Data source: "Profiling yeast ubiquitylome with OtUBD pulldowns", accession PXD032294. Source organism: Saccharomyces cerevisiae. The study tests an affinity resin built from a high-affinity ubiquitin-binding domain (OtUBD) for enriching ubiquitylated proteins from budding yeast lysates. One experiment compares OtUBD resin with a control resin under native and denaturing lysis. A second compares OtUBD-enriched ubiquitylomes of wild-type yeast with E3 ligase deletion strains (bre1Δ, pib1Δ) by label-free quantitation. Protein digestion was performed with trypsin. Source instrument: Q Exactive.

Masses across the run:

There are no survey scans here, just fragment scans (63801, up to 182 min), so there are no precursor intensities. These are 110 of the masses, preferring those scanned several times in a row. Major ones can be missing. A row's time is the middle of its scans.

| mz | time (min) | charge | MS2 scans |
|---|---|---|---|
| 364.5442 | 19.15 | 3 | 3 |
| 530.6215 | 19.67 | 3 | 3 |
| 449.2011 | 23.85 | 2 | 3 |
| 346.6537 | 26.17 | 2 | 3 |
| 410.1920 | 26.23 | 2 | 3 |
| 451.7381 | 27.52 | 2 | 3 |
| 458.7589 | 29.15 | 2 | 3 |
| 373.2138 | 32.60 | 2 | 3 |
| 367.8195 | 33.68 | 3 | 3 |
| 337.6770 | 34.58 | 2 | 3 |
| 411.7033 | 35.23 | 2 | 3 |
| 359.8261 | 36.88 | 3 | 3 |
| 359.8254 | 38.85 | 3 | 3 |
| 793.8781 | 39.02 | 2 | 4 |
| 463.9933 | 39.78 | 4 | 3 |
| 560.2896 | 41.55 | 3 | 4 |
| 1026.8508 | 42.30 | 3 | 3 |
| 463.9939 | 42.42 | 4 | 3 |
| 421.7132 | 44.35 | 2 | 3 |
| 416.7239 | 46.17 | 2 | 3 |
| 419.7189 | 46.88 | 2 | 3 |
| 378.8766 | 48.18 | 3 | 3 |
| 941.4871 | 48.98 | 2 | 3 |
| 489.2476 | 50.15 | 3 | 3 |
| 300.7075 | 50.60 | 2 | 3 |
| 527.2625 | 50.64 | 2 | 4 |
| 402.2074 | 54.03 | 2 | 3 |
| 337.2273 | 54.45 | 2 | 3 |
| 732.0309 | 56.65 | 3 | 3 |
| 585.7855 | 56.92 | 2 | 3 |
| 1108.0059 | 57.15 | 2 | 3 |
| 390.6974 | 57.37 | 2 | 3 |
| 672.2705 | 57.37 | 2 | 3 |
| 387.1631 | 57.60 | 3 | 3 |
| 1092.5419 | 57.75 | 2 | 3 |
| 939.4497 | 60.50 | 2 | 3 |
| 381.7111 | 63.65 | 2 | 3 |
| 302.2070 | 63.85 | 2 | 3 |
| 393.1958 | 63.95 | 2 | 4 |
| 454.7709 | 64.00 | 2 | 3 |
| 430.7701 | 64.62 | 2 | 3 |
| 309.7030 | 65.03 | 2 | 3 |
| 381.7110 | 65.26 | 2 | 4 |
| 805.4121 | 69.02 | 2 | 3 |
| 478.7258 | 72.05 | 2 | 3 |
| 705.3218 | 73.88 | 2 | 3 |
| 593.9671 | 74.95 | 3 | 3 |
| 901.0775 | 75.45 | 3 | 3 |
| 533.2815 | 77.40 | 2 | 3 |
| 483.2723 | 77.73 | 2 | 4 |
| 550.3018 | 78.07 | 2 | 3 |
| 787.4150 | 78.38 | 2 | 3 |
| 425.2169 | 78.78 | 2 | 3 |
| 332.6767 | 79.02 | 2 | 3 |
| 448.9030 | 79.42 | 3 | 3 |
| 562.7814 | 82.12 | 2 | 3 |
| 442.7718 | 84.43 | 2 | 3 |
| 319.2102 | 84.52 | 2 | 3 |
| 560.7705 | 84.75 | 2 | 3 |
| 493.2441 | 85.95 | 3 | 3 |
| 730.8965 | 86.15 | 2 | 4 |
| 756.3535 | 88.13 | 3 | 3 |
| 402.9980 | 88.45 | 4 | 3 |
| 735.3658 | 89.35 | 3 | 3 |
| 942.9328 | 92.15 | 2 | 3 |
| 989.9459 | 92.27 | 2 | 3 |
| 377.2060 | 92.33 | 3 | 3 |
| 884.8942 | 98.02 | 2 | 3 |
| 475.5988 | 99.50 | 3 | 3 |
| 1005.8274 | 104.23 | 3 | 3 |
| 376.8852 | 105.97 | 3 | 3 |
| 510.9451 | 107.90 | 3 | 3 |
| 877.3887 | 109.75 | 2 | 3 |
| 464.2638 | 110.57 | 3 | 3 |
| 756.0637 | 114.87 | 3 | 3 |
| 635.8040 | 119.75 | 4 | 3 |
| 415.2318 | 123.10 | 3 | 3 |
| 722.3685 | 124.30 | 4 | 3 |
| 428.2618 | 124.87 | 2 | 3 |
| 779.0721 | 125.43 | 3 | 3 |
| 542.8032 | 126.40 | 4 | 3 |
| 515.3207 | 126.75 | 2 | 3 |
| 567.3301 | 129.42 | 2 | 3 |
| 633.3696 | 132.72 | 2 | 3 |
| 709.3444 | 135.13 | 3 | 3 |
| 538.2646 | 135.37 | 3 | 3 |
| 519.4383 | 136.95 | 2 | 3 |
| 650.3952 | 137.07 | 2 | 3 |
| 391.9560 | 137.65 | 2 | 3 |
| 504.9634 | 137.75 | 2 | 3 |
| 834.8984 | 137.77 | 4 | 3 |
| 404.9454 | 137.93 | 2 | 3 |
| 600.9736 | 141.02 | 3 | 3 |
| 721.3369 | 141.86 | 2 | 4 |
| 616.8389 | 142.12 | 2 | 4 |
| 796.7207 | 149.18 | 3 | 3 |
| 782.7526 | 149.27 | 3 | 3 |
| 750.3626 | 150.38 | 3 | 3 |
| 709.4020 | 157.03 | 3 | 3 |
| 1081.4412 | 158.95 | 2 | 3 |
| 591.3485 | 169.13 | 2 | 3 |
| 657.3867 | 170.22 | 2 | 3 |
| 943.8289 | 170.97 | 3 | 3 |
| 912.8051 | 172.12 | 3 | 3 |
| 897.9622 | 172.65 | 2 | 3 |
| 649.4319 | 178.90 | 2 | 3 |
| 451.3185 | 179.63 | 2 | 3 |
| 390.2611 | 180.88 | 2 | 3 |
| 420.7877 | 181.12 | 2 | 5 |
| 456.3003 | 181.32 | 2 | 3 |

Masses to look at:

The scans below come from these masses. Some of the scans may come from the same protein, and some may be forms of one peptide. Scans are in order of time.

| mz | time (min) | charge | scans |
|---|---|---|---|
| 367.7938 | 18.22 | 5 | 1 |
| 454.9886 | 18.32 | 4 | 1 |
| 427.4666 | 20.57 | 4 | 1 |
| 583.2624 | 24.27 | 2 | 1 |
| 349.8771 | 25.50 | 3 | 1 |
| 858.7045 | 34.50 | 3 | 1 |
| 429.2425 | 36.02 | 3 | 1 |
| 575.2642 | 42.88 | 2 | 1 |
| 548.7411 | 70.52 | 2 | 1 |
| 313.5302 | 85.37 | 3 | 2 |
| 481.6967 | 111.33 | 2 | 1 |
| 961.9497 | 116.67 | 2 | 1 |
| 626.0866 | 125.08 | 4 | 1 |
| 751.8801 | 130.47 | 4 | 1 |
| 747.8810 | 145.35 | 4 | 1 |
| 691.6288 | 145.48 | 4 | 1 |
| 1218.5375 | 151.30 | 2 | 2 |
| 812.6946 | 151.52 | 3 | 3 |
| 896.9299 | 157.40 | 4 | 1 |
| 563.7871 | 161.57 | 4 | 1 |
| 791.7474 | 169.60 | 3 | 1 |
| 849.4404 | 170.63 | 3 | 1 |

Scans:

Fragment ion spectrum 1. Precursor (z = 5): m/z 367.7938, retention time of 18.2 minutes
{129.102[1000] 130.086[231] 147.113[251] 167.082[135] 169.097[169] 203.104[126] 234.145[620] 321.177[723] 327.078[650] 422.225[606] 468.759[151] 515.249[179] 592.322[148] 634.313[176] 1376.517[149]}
Candidates: {"KKEEAKPAATETETSSK": "high"}
Protein: Elongation factor 1-gamma 1 (CAM1, P29547)
Peaks accounted for:
129.102 → b2^2+
321.177 → y3
234.145 → y2
422.225 → y4
147.113 → y1
130.086 → y1-NH3
169.097 → int(PA)
468.759 → b9-NH3^2+
592.322 → b11^2+
203.104 → y4-NH3^2+

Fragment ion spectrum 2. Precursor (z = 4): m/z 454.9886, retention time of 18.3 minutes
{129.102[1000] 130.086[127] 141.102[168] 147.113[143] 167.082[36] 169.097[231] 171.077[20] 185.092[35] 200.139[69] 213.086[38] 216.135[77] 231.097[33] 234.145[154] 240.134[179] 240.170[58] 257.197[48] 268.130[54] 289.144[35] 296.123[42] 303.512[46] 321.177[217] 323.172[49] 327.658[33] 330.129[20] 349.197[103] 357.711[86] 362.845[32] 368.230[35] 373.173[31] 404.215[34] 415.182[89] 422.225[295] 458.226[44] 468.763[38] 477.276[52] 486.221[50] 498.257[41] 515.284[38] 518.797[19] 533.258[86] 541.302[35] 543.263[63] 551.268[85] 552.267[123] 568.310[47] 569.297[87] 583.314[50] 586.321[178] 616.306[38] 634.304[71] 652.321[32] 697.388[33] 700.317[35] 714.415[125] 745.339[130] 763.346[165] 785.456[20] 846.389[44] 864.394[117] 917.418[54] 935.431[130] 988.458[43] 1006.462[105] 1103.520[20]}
Compared with scan 1, this peptide measures about 18.01 Da lighter. Recurring here: that scan's b2^2+, y1, y2, y3 and y4. Moved by the same mass, divided by the ion's charge: that scan's b11^2+ to 583.314.
Candidates: {"KKEEAKPAATE(-h2o)TETSSK": "low", "KKEEAKPAAT(-h2o)ETETSSK": "very low", "KKEEAKPAATET(-h2o)ETSSK": "very low"}
Same sequence; the site is what is uncertain.
Protein: Elongation factor 1-gamma 1 (CAM1, P29547)
Fragments explained for the leading candidate:
129.102 → b2^2+
422.225 → y4
169.097 → int(PA)
321.177 → y3
240.134 → int(PAA)
586.321 → b5
141.102 → int(PA-CO)
763.346 → y7
234.145 → y2
147.113 → y1
935.431 → y9
745.339 → y7-H2O
130.086 → y1-NH3
714.415 → b6
552.267 → y11^2+
864.394 → y8
1006.462 → y10
349.197 → b6-NH3^2+
569.297 → b5-NH3
533.258 → y5-H2O
357.711 → b6^2+
551.268 → y5
216.135 → y2-H2O
634.304 → y6-H2O
200.139 → int(AK)
543.263 → y11-H2O^2+
240.170 → b2-NH3
917.418 → y9-H2O
477.276 → b9^2+
583.314 → b11^2+
257.197 → b2
568.310 → b5-H2O
846.389 → y8-H2O
458.226 → int(KEEA)
988.458 → y10-H2O
498.257 → b4-NH3
468.763 → b9-NH3^2+
616.306 → y12^2+
213.086 → int(TE(-h2o))
515.284 → b4
368.230 → b3-H2O
185.092 → int(TE(-h2o)-CO)
404.215 → y4-H2O
231.097 → int(TE)
697.388 → b6-NH3
652.321 → y6
373.173 → y7-H2O^2+
330.129 → int(EEA)
1103.520 → y11
518.797 → b10-H2O^2+

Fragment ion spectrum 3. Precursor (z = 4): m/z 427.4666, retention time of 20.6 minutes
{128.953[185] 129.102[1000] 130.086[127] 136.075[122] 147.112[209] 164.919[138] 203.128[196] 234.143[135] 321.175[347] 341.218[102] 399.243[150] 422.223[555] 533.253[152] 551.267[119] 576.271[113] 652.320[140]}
Relative to scan 1, the neutral mass is about 128.10 Da lighter. Recurring here: that scan's y1, y2, y3 and y4.
Candidates: {"KEEAKPAATETETSSK": "high"}
Protein: Elongation factor 1-gamma 1 (CAM1, P29547)
Peaks accounted for:
129.102 → y1-H2O
422.223 → y4
321.175 → y3
147.112 → y1
533.253 → y5-H2O
234.143 → y2
130.086 → y1-NH3
551.267 → y5

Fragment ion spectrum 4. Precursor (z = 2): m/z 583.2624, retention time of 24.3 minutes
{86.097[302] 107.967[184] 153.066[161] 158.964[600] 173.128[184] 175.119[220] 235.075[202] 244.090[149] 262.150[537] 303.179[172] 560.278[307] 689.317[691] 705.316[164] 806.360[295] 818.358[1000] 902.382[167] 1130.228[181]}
Candidates: {"LSM(ox)EEEQQR": "very high"}
Protein: 26S proteasome regulatory subunit RPN10 (RPN10, P38886)
Peaks accounted for:
818.358 → y6
689.317 → y5
560.278 → y4
86.097 → imm(L/I)
175.119 → y1
235.075 → int(SM(ox))
173.128 → a2
303.179 → y2

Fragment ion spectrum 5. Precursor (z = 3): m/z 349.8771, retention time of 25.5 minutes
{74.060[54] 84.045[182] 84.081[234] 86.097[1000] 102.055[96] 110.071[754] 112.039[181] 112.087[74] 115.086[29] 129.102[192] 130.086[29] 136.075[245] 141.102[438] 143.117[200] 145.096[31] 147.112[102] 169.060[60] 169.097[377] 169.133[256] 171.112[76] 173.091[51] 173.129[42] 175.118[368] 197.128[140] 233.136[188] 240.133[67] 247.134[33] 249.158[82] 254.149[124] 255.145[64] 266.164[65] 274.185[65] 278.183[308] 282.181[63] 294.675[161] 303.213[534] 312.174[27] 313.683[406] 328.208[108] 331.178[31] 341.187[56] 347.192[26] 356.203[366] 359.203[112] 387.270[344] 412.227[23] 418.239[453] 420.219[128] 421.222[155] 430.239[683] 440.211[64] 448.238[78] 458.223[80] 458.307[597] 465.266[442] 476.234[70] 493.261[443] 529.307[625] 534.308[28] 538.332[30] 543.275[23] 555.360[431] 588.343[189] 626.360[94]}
Candidates: {"RAQHPAIVR": "very high"}
Protein: Elongation factor 1-gamma 1 (CAM1, P29547)
Peaks accounted for:
86.097 → imm(L/I)
110.071 → imm(H)
458.307 → y4
493.261 → b4
465.266 → a4
555.360 → y5
175.118 → y1
356.203 → b3
387.270 → y3
278.183 → y5^2+
84.045 → imm(Q-NH3)
328.208 → a3
112.087 → imm(R-NH3)
476.234 → b4-NH3
274.185 → y2
282.181 → int(PAI)
247.134 → b4^2+
331.178 → b6^2+
538.332 → y5-NH3

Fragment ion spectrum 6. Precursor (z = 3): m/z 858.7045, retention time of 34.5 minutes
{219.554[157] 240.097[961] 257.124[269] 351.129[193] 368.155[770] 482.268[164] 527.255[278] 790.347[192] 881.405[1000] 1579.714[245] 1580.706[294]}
Candidates: {"(pyro)-QQQQQQDQPEQSEQPEQHQDK": "high"}
Protein: 26S proteasome regulatory subunit RPN10 (RPN10, P38886)
Peaks accounted for:
881.405 → y7
240.097 → b2
368.155 → b3
527.255 → y4
257.124 → int(QQ)
351.129 → b3-NH3
790.347 → y13^2+

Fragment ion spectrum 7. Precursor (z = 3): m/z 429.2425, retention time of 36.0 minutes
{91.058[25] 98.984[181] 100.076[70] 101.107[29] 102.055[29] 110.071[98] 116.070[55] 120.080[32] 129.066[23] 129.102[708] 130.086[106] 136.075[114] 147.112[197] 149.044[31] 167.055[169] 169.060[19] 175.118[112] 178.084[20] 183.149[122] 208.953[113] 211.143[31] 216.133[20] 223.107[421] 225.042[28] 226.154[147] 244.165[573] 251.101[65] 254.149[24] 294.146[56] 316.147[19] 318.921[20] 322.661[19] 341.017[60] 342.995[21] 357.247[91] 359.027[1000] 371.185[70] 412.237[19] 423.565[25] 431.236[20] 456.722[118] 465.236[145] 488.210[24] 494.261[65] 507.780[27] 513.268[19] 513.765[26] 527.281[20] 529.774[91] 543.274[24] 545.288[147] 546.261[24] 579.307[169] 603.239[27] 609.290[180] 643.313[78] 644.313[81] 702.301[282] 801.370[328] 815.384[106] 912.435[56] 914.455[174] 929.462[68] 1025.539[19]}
Candidates: {"KVVDRESDIPK": "very high"}
Protein: Proteasome subunit beta type-7 (PRE4, P30657)
Peaks accounted for:
129.102 → y1-H2O
244.165 → y2
147.112 → y1
579.307 → y10^2+
226.154 → y2-H2O
465.236 → b8^2+
456.722 → b8-NH3^2+
130.086 → y1-NH3
357.247 → y3
529.774 → y9^2+
929.462 → b8
912.435 → b8-NH3
211.143 → b2-NH3
102.055 → imm(E)
101.107 → a1
423.565 → precursor-NH3^3+
488.210 → int(DRES)
513.268 → b9-NH3^2+
316.147 → int(SDI)

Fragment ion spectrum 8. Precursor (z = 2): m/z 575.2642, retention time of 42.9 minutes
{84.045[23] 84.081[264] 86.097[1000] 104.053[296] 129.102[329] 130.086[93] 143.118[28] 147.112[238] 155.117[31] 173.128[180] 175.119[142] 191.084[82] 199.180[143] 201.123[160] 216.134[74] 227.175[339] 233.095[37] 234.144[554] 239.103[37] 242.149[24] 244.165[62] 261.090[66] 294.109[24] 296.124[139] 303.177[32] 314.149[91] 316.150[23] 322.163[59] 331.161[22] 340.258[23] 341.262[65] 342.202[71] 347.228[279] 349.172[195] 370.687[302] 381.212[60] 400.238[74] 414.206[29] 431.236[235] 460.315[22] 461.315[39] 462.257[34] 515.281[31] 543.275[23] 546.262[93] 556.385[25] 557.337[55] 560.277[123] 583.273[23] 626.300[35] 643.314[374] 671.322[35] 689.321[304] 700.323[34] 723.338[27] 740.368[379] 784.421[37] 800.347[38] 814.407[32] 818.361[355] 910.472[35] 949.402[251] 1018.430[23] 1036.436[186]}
Compared with scan 4, this peptide measures about 16.00 Da lighter. Recurring here: scan 4's y1, y2, y4, y5 and y6.
Candidates: {"LSMEEEQQR": "very high"}
Protein: 26S proteasome regulatory subunit RPN10 (RPN10, P38886)
Peaks accounted for:
86.097 → imm(L/I)
818.361 → y6
689.321 → y5
104.053 → imm(M)
949.402 → y7
431.236 → y3
1036.436 → y8
173.128 → a2
201.123 → b2
175.119 → y1
560.277 → y4
314.149 → b3-H2O
261.090 → int(ME)
800.347 → y6-H2O
233.095 → int(ME-CO)
303.177 → y2
414.206 → y3-NH3
1018.430 → y8-H2O
84.045 → imm(E-H2O)

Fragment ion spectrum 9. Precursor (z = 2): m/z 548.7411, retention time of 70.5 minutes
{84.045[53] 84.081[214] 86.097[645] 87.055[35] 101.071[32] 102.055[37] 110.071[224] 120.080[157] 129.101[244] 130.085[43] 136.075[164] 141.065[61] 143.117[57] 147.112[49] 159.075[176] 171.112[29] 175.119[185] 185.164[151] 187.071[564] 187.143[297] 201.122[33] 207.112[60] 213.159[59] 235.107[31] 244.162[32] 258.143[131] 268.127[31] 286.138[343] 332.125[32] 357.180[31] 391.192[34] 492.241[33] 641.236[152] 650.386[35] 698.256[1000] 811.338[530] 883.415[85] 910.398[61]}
Candidates: {"GEVLGC(mmts)TSER": "very high"}
Protein: 2-(3-amino-3-carboxypropyl)histidine synthase subunit 1 (DPH1, P40487)
Peaks accounted for:
698.256 → y6
86.097 → imm(L/I)
187.071 → b2
811.338 → y7
286.138 → b3
175.119 → y1
159.075 → a2
641.236 → y5
185.164 → int(VL-CO)
258.143 → a3
213.159 → int(VL)
143.117 → int(LG-CO)
84.045 → imm(E-H2O)
102.055 → imm(E)
391.192 → y3
492.241 → y4
268.127 → b3-H2O
171.112 → int(LG)

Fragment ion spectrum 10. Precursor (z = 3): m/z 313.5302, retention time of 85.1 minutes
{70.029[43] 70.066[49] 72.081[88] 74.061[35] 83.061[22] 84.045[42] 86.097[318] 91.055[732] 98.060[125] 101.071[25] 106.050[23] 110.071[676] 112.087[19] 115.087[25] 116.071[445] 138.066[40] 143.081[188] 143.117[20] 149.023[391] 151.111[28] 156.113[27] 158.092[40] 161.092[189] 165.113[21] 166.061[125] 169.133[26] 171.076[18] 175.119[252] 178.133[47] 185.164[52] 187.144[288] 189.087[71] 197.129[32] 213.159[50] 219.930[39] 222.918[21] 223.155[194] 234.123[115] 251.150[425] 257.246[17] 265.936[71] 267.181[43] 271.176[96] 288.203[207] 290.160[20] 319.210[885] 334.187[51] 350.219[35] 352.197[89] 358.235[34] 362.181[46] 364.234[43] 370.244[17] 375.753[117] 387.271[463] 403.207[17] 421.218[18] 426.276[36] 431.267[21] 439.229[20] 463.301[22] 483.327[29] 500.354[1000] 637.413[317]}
Candidates: none found

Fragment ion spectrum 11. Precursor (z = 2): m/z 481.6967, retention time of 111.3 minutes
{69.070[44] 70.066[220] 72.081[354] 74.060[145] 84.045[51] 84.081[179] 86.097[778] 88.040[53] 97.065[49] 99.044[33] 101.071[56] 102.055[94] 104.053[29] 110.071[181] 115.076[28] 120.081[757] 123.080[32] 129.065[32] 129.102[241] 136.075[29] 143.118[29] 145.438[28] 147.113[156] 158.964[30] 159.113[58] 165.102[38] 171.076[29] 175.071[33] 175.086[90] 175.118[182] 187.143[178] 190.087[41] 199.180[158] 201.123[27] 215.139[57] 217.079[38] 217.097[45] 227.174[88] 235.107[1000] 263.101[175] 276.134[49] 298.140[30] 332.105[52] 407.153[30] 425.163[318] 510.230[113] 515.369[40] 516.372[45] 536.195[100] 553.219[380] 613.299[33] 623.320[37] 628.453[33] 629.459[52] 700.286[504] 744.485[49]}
Candidates: {"DFFQTC(mmts)R": "high"}
Protein: Uroporphyrinogen decarboxylase (HEM12, P32347)
Peaks accounted for:
235.107 → a2
120.081 → imm(F)
700.286 → y5
553.219 → y4
425.163 → y3
175.118 → y1
263.101 → b2
74.060 → imm(T)
536.195 → y4-NH3
101.071 → imm(Q)
88.040 → a1
84.045 → imm(Q-NH3)
276.134 → int(FQ)
407.153 → y3-H2O

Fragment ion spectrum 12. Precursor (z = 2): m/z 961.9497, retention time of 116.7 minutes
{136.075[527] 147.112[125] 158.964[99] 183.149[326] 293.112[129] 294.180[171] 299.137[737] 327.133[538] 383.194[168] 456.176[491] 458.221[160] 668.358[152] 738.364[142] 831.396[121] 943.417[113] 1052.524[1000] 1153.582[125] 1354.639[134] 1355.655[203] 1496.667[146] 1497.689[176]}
Candidates: {"YYELSNTPATDSSSLFK": "high"}
Protein: Triacylglycerol lipase 5 (TGL5, Q12043)
Peaks accounted for:
1052.524 → y10
299.137 → a2
327.133 → b2
136.075 → imm(Y)
456.176 → b3
294.180 → y2
668.358 → y6
1354.639 → y13
293.112 → int(YE)
1153.582 → y11
147.112 → y1

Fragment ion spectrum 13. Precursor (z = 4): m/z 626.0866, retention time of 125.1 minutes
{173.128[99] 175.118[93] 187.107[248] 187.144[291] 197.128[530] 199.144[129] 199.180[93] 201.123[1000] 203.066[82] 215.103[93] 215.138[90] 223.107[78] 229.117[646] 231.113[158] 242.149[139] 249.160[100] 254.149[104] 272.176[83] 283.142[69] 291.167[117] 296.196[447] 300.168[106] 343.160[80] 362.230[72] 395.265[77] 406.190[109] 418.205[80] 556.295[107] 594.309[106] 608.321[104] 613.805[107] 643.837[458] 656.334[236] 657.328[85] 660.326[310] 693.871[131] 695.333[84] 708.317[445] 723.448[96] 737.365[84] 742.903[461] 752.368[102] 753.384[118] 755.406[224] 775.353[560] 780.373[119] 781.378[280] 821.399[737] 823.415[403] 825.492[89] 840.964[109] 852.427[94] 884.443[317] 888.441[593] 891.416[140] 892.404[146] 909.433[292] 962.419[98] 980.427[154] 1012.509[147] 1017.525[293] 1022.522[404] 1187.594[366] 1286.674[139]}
Candidates: {"VKDSDYIPVVVVGNKLDLENER": "high"}
Protein: Ras-like protein 1 (RAS1, P01119)
Peaks accounted for:
821.399 → b7
888.441 → y7
775.353 → y6
742.903 → y13^2+
643.837 → y11^2+
296.196 → int(PVV)
708.317 → b6
1187.594 → y10
660.326 → y5
1017.525 → b9
1286.674 → y11
840.964 → y15^2+
594.309 → y10^2+
300.168 → int(GNK)
175.118 → y1
418.205 → y3
395.265 → int(PVVV)

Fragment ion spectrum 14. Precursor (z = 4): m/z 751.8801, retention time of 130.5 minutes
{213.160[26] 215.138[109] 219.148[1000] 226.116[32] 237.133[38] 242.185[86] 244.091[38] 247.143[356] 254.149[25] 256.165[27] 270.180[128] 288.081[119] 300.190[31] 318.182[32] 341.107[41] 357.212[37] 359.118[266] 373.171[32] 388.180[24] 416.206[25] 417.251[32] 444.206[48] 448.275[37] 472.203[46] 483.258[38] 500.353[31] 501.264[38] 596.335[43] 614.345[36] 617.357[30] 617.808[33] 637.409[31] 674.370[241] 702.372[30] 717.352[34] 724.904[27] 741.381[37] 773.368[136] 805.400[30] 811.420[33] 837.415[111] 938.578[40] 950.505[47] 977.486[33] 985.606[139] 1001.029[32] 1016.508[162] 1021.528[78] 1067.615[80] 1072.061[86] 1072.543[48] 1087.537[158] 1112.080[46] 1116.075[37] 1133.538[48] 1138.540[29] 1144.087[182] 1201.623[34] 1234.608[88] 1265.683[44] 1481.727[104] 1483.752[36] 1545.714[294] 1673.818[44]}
Candidates: {"FVADGDIGSGSVIIKPFVDM(ox)EHPETSIK": "high"}
Protein: Proliferating cell nuclear antigen (POL30, P15873)
Peaks accounted for:
219.148 → a2
247.143 → b2
1545.714 → y13
359.118 → int(ADGD)
674.370 → y6
1144.087 → y21^2+
773.368 → y13^2+
288.081 → int(DGD)
837.415 → y14^2+
1481.727 → y13-CH4SO
242.185 → y2-H2O
1072.061 → y19^2+
950.505 → y16^2+
1112.080 → y21-CH4SO^2+
1673.818 → y14
244.091 → int(ADG)
357.212 → int(GSVI)
448.275 → y4
811.420 → y7
373.171 → int(DIGS)
318.182 → b3
300.190 → int(SVI)
1138.540 → y10-CH4SO
213.160 → int(VI)

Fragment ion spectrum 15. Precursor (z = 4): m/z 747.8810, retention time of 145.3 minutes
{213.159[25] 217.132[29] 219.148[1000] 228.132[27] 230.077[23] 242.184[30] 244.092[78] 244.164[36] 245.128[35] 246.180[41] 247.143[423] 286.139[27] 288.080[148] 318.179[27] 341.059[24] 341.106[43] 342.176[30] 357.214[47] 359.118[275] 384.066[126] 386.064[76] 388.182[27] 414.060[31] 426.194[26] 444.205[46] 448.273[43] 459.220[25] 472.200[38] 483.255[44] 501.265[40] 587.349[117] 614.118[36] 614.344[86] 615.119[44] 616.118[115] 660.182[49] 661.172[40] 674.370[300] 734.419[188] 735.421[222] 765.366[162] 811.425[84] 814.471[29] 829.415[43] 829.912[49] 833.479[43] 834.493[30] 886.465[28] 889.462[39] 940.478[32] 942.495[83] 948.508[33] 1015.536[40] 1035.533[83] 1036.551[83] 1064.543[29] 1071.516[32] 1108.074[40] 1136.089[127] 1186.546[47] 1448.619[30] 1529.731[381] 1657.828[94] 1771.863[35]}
Against scan 14, the neutral mass is about 16.00 Da lighter. The peaks in common include that scan's b2, b3, y4, y6 and y7. Moved by the same mass, divided by the ion's charge: that scan's y13 to 1529.731, y13^2+ to 765.366, y14 to 1657.828, y14^2+ to 829.415, y16^2+ to 942.495.
Candidates: {"FVADGDIGSGSVIIKPFVDMEHPETSIK": "high"}
Protein: Proliferating cell nuclear antigen (POL30, P15873)
Peaks accounted for:
219.148 → a2
247.143 → b2
1529.731 → y13
674.370 → y6
359.118 → int(ADGD)
765.366 → y13^2+
288.080 → int(DGD)
1136.089 → y21^2+
1657.828 → y14
811.425 → y7
942.495 → y16^2+
1035.533 → y18^2+
244.092 → int(ADG)
829.912 → y14^2+ isotope
1186.546 → y10
357.214 → int(GSVI)
448.273 → y4
829.415 → y14^2+
245.128 → int(PF)
1071.516 → y9
940.478 → y8
242.184 → y2-H2O
217.132 → int(PF-CO)
318.179 → b3
286.139 → int(VAD)
459.220 → int(PFVD)
213.159 → int(VI)

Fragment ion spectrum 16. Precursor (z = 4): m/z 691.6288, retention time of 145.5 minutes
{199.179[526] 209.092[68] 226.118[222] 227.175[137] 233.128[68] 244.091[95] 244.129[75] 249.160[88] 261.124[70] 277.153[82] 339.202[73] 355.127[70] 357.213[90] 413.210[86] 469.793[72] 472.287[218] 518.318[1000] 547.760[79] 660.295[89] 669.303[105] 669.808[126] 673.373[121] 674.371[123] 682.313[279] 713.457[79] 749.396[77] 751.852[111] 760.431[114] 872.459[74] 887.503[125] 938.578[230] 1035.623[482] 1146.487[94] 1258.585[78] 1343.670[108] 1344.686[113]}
Candidates: {"DKLLNDEEHMLYIIPPQIKPLSR via the M+1 peak": "high"}
Protein: 2-(3-amino-3-carboxypropyl)histidine synthase subunit 1 (DPH1, P40487)
Peaks accounted for:
518.318 → y9^2+
199.179 → int(LL-CO)
1035.623 → y9
938.578 → y8
226.118 → b2-H2O
472.287 → y4
227.175 → int(LL)
357.213 → b3
249.160 → int(LY-CO)
277.153 → int(LY)
547.760 → b9^2+
244.129 → b2
339.202 → b3-H2O
469.793 → y8^2+

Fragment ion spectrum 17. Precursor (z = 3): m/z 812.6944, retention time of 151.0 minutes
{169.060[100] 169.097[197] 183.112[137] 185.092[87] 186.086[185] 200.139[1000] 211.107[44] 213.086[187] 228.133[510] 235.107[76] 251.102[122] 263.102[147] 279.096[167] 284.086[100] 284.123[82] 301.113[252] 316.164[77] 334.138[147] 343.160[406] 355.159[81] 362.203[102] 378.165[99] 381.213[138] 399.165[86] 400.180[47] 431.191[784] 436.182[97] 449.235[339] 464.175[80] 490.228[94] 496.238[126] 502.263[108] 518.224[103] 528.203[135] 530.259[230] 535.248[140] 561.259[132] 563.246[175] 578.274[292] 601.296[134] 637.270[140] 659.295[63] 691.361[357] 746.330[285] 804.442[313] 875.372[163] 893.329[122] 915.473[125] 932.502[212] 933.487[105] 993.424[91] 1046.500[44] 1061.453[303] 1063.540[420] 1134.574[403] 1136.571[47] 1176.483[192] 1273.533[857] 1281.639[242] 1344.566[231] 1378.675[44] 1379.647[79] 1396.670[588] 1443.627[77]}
Candidates: {"GQDYVPAFDVAPDWESYDYAK": "very high"}
Protein: Elongation factor 1-gamma 1 (CAM1, P29547)
Peaks accounted for:
200.139 → y2-H2O
1273.533 → y10
431.191 → int(PAFD)
1061.453 → y8
746.330 → y6
301.113 → b3
1344.566 → y11
530.259 → int(PAFDV)
1176.483 → y9
186.086 → b2
563.246 → b5
875.372 → y7
334.138 → int(AFD)
535.248 → a5
637.270 → y10^2+
381.213 → y3
528.203 → int(PDWE)
601.296 → int(PAFDVA)
496.238 → y4
284.086 → b3-NH3
169.060 → b2-NH3
378.165 → int(DYV)
436.182 → a4
993.424 → b9
399.165 → int(PDW)
284.123 → int(APD)
464.175 → b4
316.164 → int(PAF)
1443.627 → y12
659.295 → y5

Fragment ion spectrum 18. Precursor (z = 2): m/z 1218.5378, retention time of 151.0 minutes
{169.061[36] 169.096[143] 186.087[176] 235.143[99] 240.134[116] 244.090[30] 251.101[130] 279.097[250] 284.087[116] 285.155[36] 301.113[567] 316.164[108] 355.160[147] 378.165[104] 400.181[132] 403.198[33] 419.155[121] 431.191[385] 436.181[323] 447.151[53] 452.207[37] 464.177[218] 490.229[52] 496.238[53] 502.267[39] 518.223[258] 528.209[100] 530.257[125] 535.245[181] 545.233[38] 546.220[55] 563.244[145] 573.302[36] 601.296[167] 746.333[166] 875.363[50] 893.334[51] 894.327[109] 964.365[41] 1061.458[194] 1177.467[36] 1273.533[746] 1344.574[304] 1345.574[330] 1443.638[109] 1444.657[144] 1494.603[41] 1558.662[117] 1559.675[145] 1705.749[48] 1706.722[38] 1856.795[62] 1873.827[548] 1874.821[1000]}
Same neutral mass as scan 17, in a different charge state and at about the same time. Shared peaks include that scan's b4, b5, y4, y6, y8, y10, y11 and y12.
Candidates: {"GQDYVPAFDVAPDWESYDYAK": "very high"}
Protein: Elongation factor 1-gamma 1 (CAM1, P29547)
Peaks accounted for:
1874.821 → y16 isotope
1273.533 → y10
301.113 → b3
1873.827 → y16
431.191 → int(PAFD)
1345.574 → y11 isotope
436.181 → a4
1344.574 → y11
279.097 → int(DY)
464.177 → b4
1061.458 → y8
535.245 → a5
186.087 → b2
601.296 → int(PAFDVA)
746.333 → y6
563.244 → b5
1559.675 → y13 isotope
169.096 → int(PA)
251.101 → int(SY)
530.257 → int(PAFDV)
1558.662 → y13
284.087 → b3-NH3
1443.638 → y12
316.164 → int(PAF)
378.165 → int(DYV)
528.209 → int(PDWE)
1856.795 → y16-NH3
546.220 → b5-NH3
496.238 → y4
447.151 → b4-NH3
1705.749 → y14
545.233 → b5-H2O
169.061 → b2-NH3
244.090 → int(QD)

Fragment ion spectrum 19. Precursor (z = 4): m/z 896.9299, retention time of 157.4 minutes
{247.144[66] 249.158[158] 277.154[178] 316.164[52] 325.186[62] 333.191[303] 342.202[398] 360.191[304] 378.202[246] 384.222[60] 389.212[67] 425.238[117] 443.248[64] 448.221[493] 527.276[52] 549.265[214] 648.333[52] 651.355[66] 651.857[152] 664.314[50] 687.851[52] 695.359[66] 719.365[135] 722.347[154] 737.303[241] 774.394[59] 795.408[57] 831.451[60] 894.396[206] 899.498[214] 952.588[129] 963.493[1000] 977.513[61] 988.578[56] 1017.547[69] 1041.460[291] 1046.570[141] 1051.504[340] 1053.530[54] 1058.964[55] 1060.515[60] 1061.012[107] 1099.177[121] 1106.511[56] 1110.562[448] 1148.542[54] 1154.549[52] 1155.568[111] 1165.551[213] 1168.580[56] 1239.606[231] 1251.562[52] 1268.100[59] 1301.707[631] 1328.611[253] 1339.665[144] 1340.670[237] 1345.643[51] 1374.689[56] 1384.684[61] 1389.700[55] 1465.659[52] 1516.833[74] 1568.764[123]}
Candidates: {"KYSNEDTRPVALPWFWEHYNPEEYSLWK": "high"}
Protein: Elongation factor 1-gamma 1 (CAM1, P29547)
Peaks accounted for:
1051.504 → y8
333.191 → y2
1328.611 → y10
737.303 → b6
1165.551 → y9
1061.012 → b17^2+ isotope
1060.515 → b17^2+
1374.689 → b12
1148.542 → y9-NH3
316.164 → y2-NH3
687.851 → b12^2+
1465.659 → y11

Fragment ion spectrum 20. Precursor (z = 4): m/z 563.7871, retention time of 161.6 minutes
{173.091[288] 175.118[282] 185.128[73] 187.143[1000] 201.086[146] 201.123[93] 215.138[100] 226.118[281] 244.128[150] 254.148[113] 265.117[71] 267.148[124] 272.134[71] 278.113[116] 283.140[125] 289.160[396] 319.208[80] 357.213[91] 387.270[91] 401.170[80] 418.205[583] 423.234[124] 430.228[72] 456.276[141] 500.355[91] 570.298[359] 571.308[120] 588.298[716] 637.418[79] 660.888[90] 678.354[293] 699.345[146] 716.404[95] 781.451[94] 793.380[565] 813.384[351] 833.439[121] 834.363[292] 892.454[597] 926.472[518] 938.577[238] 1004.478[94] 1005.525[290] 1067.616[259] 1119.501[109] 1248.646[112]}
Candidates: {"KSVDSAMDAVDKIVDIFENR": "very high"}
Protein: Elongation factor 1-gamma 1 (CAM1, P29547)
Peaks accounted for:
588.298 → b6
892.454 → y7
418.205 → y3
793.380 → y6
289.160 → y2
570.298 → b6-H2O
678.354 → y5
834.363 → b8
1005.525 → y8
175.118 → y1
244.128 → int(DK)
283.140 → y4^2+
1248.646 → y10
1119.501 → b11
1004.478 → b10
357.213 → int(DKI)
401.170 → y3-NH3
430.228 → b4
272.134 → y2-NH3

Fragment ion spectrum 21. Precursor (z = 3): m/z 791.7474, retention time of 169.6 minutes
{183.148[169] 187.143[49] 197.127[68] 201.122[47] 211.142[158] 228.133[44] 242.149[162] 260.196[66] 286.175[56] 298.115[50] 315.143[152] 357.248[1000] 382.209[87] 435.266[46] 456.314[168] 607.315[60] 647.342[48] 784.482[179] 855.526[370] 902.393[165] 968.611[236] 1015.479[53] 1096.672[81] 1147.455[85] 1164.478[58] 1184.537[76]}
Candidates: {"WQSLANSDLC(mmts)IQIANTIVPLK": "very high"}
Protein: Elongation factor 1-gamma 1 (CAM1, P29547)
Peaks accounted for:
357.248 → y3
855.526 → y8
968.611 → y9
784.482 → y7
183.148 → int(PL-CO)
456.314 → y4
902.393 → b8
242.149 → int(IQ)
211.142 → int(PL)
315.143 → b2
1147.455 → b10-NH3
1096.672 → y10
197.127 → int(VP)
260.196 → y2
1164.478 → b10
1015.479 → b9
298.115 → b2-NH3
201.122 → int(SL)

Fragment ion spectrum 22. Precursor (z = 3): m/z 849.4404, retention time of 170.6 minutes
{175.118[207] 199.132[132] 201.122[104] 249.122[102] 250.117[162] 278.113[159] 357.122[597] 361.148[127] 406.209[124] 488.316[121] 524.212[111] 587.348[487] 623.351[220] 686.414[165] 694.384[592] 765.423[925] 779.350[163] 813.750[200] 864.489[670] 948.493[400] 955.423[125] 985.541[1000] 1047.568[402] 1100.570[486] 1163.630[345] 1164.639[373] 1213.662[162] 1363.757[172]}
Candidates: {"NYTYLATENISLADLVAASIFTR": "high"}
Protein: Elongation factor 1-gamma 1 (CAM1, P29547)
Peaks accounted for:
765.423 → y7
864.489 → y8
694.384 → y6
1164.639 → y11 isotope
1163.630 → y11
623.351 → y5
175.118 → y1
1363.757 → y13
250.117 → a2
278.113 → b2
361.148 → b3-H2O
406.209 → y3-NH3
524.212 → b4-H2O
201.122 → int(IS)
249.122 → int(FT)

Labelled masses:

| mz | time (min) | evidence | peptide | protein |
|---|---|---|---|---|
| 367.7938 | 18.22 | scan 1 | KKEEAKPAATETETSSK | CAM1 |
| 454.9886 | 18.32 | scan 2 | KKEEAKPAATE(-h2o)TETSSK (site uncertain) | CAM1 |
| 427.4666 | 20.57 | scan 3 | KEEAKPAATETETSSK | CAM1 |
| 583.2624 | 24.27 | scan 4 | LSM(ox)EEEQQR | RPN10 |
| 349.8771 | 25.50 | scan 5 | RAQHPAIVR | CAM1 |
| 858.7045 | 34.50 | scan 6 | (pyro)-QQQQQQDQPEQSEQPEQHQDK | RPN10 |
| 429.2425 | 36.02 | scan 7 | KVVDRESDIPK | PRE4 |
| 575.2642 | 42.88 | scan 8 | LSMEEEQQR | RPN10 |
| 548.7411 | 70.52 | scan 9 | GEVLGC(mmts)TSER | DPH1 |
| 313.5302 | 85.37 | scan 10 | unassigned | - |
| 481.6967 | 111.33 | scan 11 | DFFQTC(mmts)R | HEM12 |
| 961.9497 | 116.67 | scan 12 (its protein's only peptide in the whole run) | YYELSNTPATDSSSLFK | TGL5 (rests on one peptide) |
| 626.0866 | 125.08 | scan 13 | VKDSDYIPVVVVGNKLDLENER | RAS1 |
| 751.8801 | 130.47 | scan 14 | FVADGDIGSGSVIIKPFVDM(ox)EHPETSIK | POL30 |
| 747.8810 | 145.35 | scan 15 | FVADGDIGSGSVIIKPFVDMEHPETSIK | POL30 |
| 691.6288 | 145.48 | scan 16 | DKLLNDEEHMLYIIPPQIKPLSR via the M+1 peak | DPH1 |
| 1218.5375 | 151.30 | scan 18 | GQDYVPAFDVAPDWESYDYAK | CAM1 |
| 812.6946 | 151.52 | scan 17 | GQDYVPAFDVAPDWESYDYAK | CAM1 |
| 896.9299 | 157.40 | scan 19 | KYSNEDTRPVALPWFWEHYNPEEYSLWK | CAM1 |
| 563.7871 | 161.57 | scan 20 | KSVDSAMDAVDKIVDIFENR | CAM1 |
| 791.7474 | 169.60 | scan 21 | WQSLANSDLC(mmts)IQIANTIVPLK | CAM1 |
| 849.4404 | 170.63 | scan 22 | NYTYLATENISLADLVAASIFTR | CAM1 |

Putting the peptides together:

- Scans 1, 2, 3, 5, 17, 18, 19, 20, 21 and 22: 8 peptides of Elongation factor 1-gamma 1 (CAM1, P29547). These scans cover residues 99-119, 127-146, 149-171, 182-190, 236-252, 274-301 and 357-377 of its 415 residues.
- Scans 4, 6 and 8: 2 peptides of 26S proteasome regulatory subunit RPN10 (RPN10, P38886). These scans cover residues 234-242 and 248-268 of its 268 residues.
- Scans 9 and 16: 2 peptides of 2-(3-amino-3-carboxypropyl)histidine synthase subunit 1 (DPH1, P40487). These scans cover residues 211-243 of its 425 residues.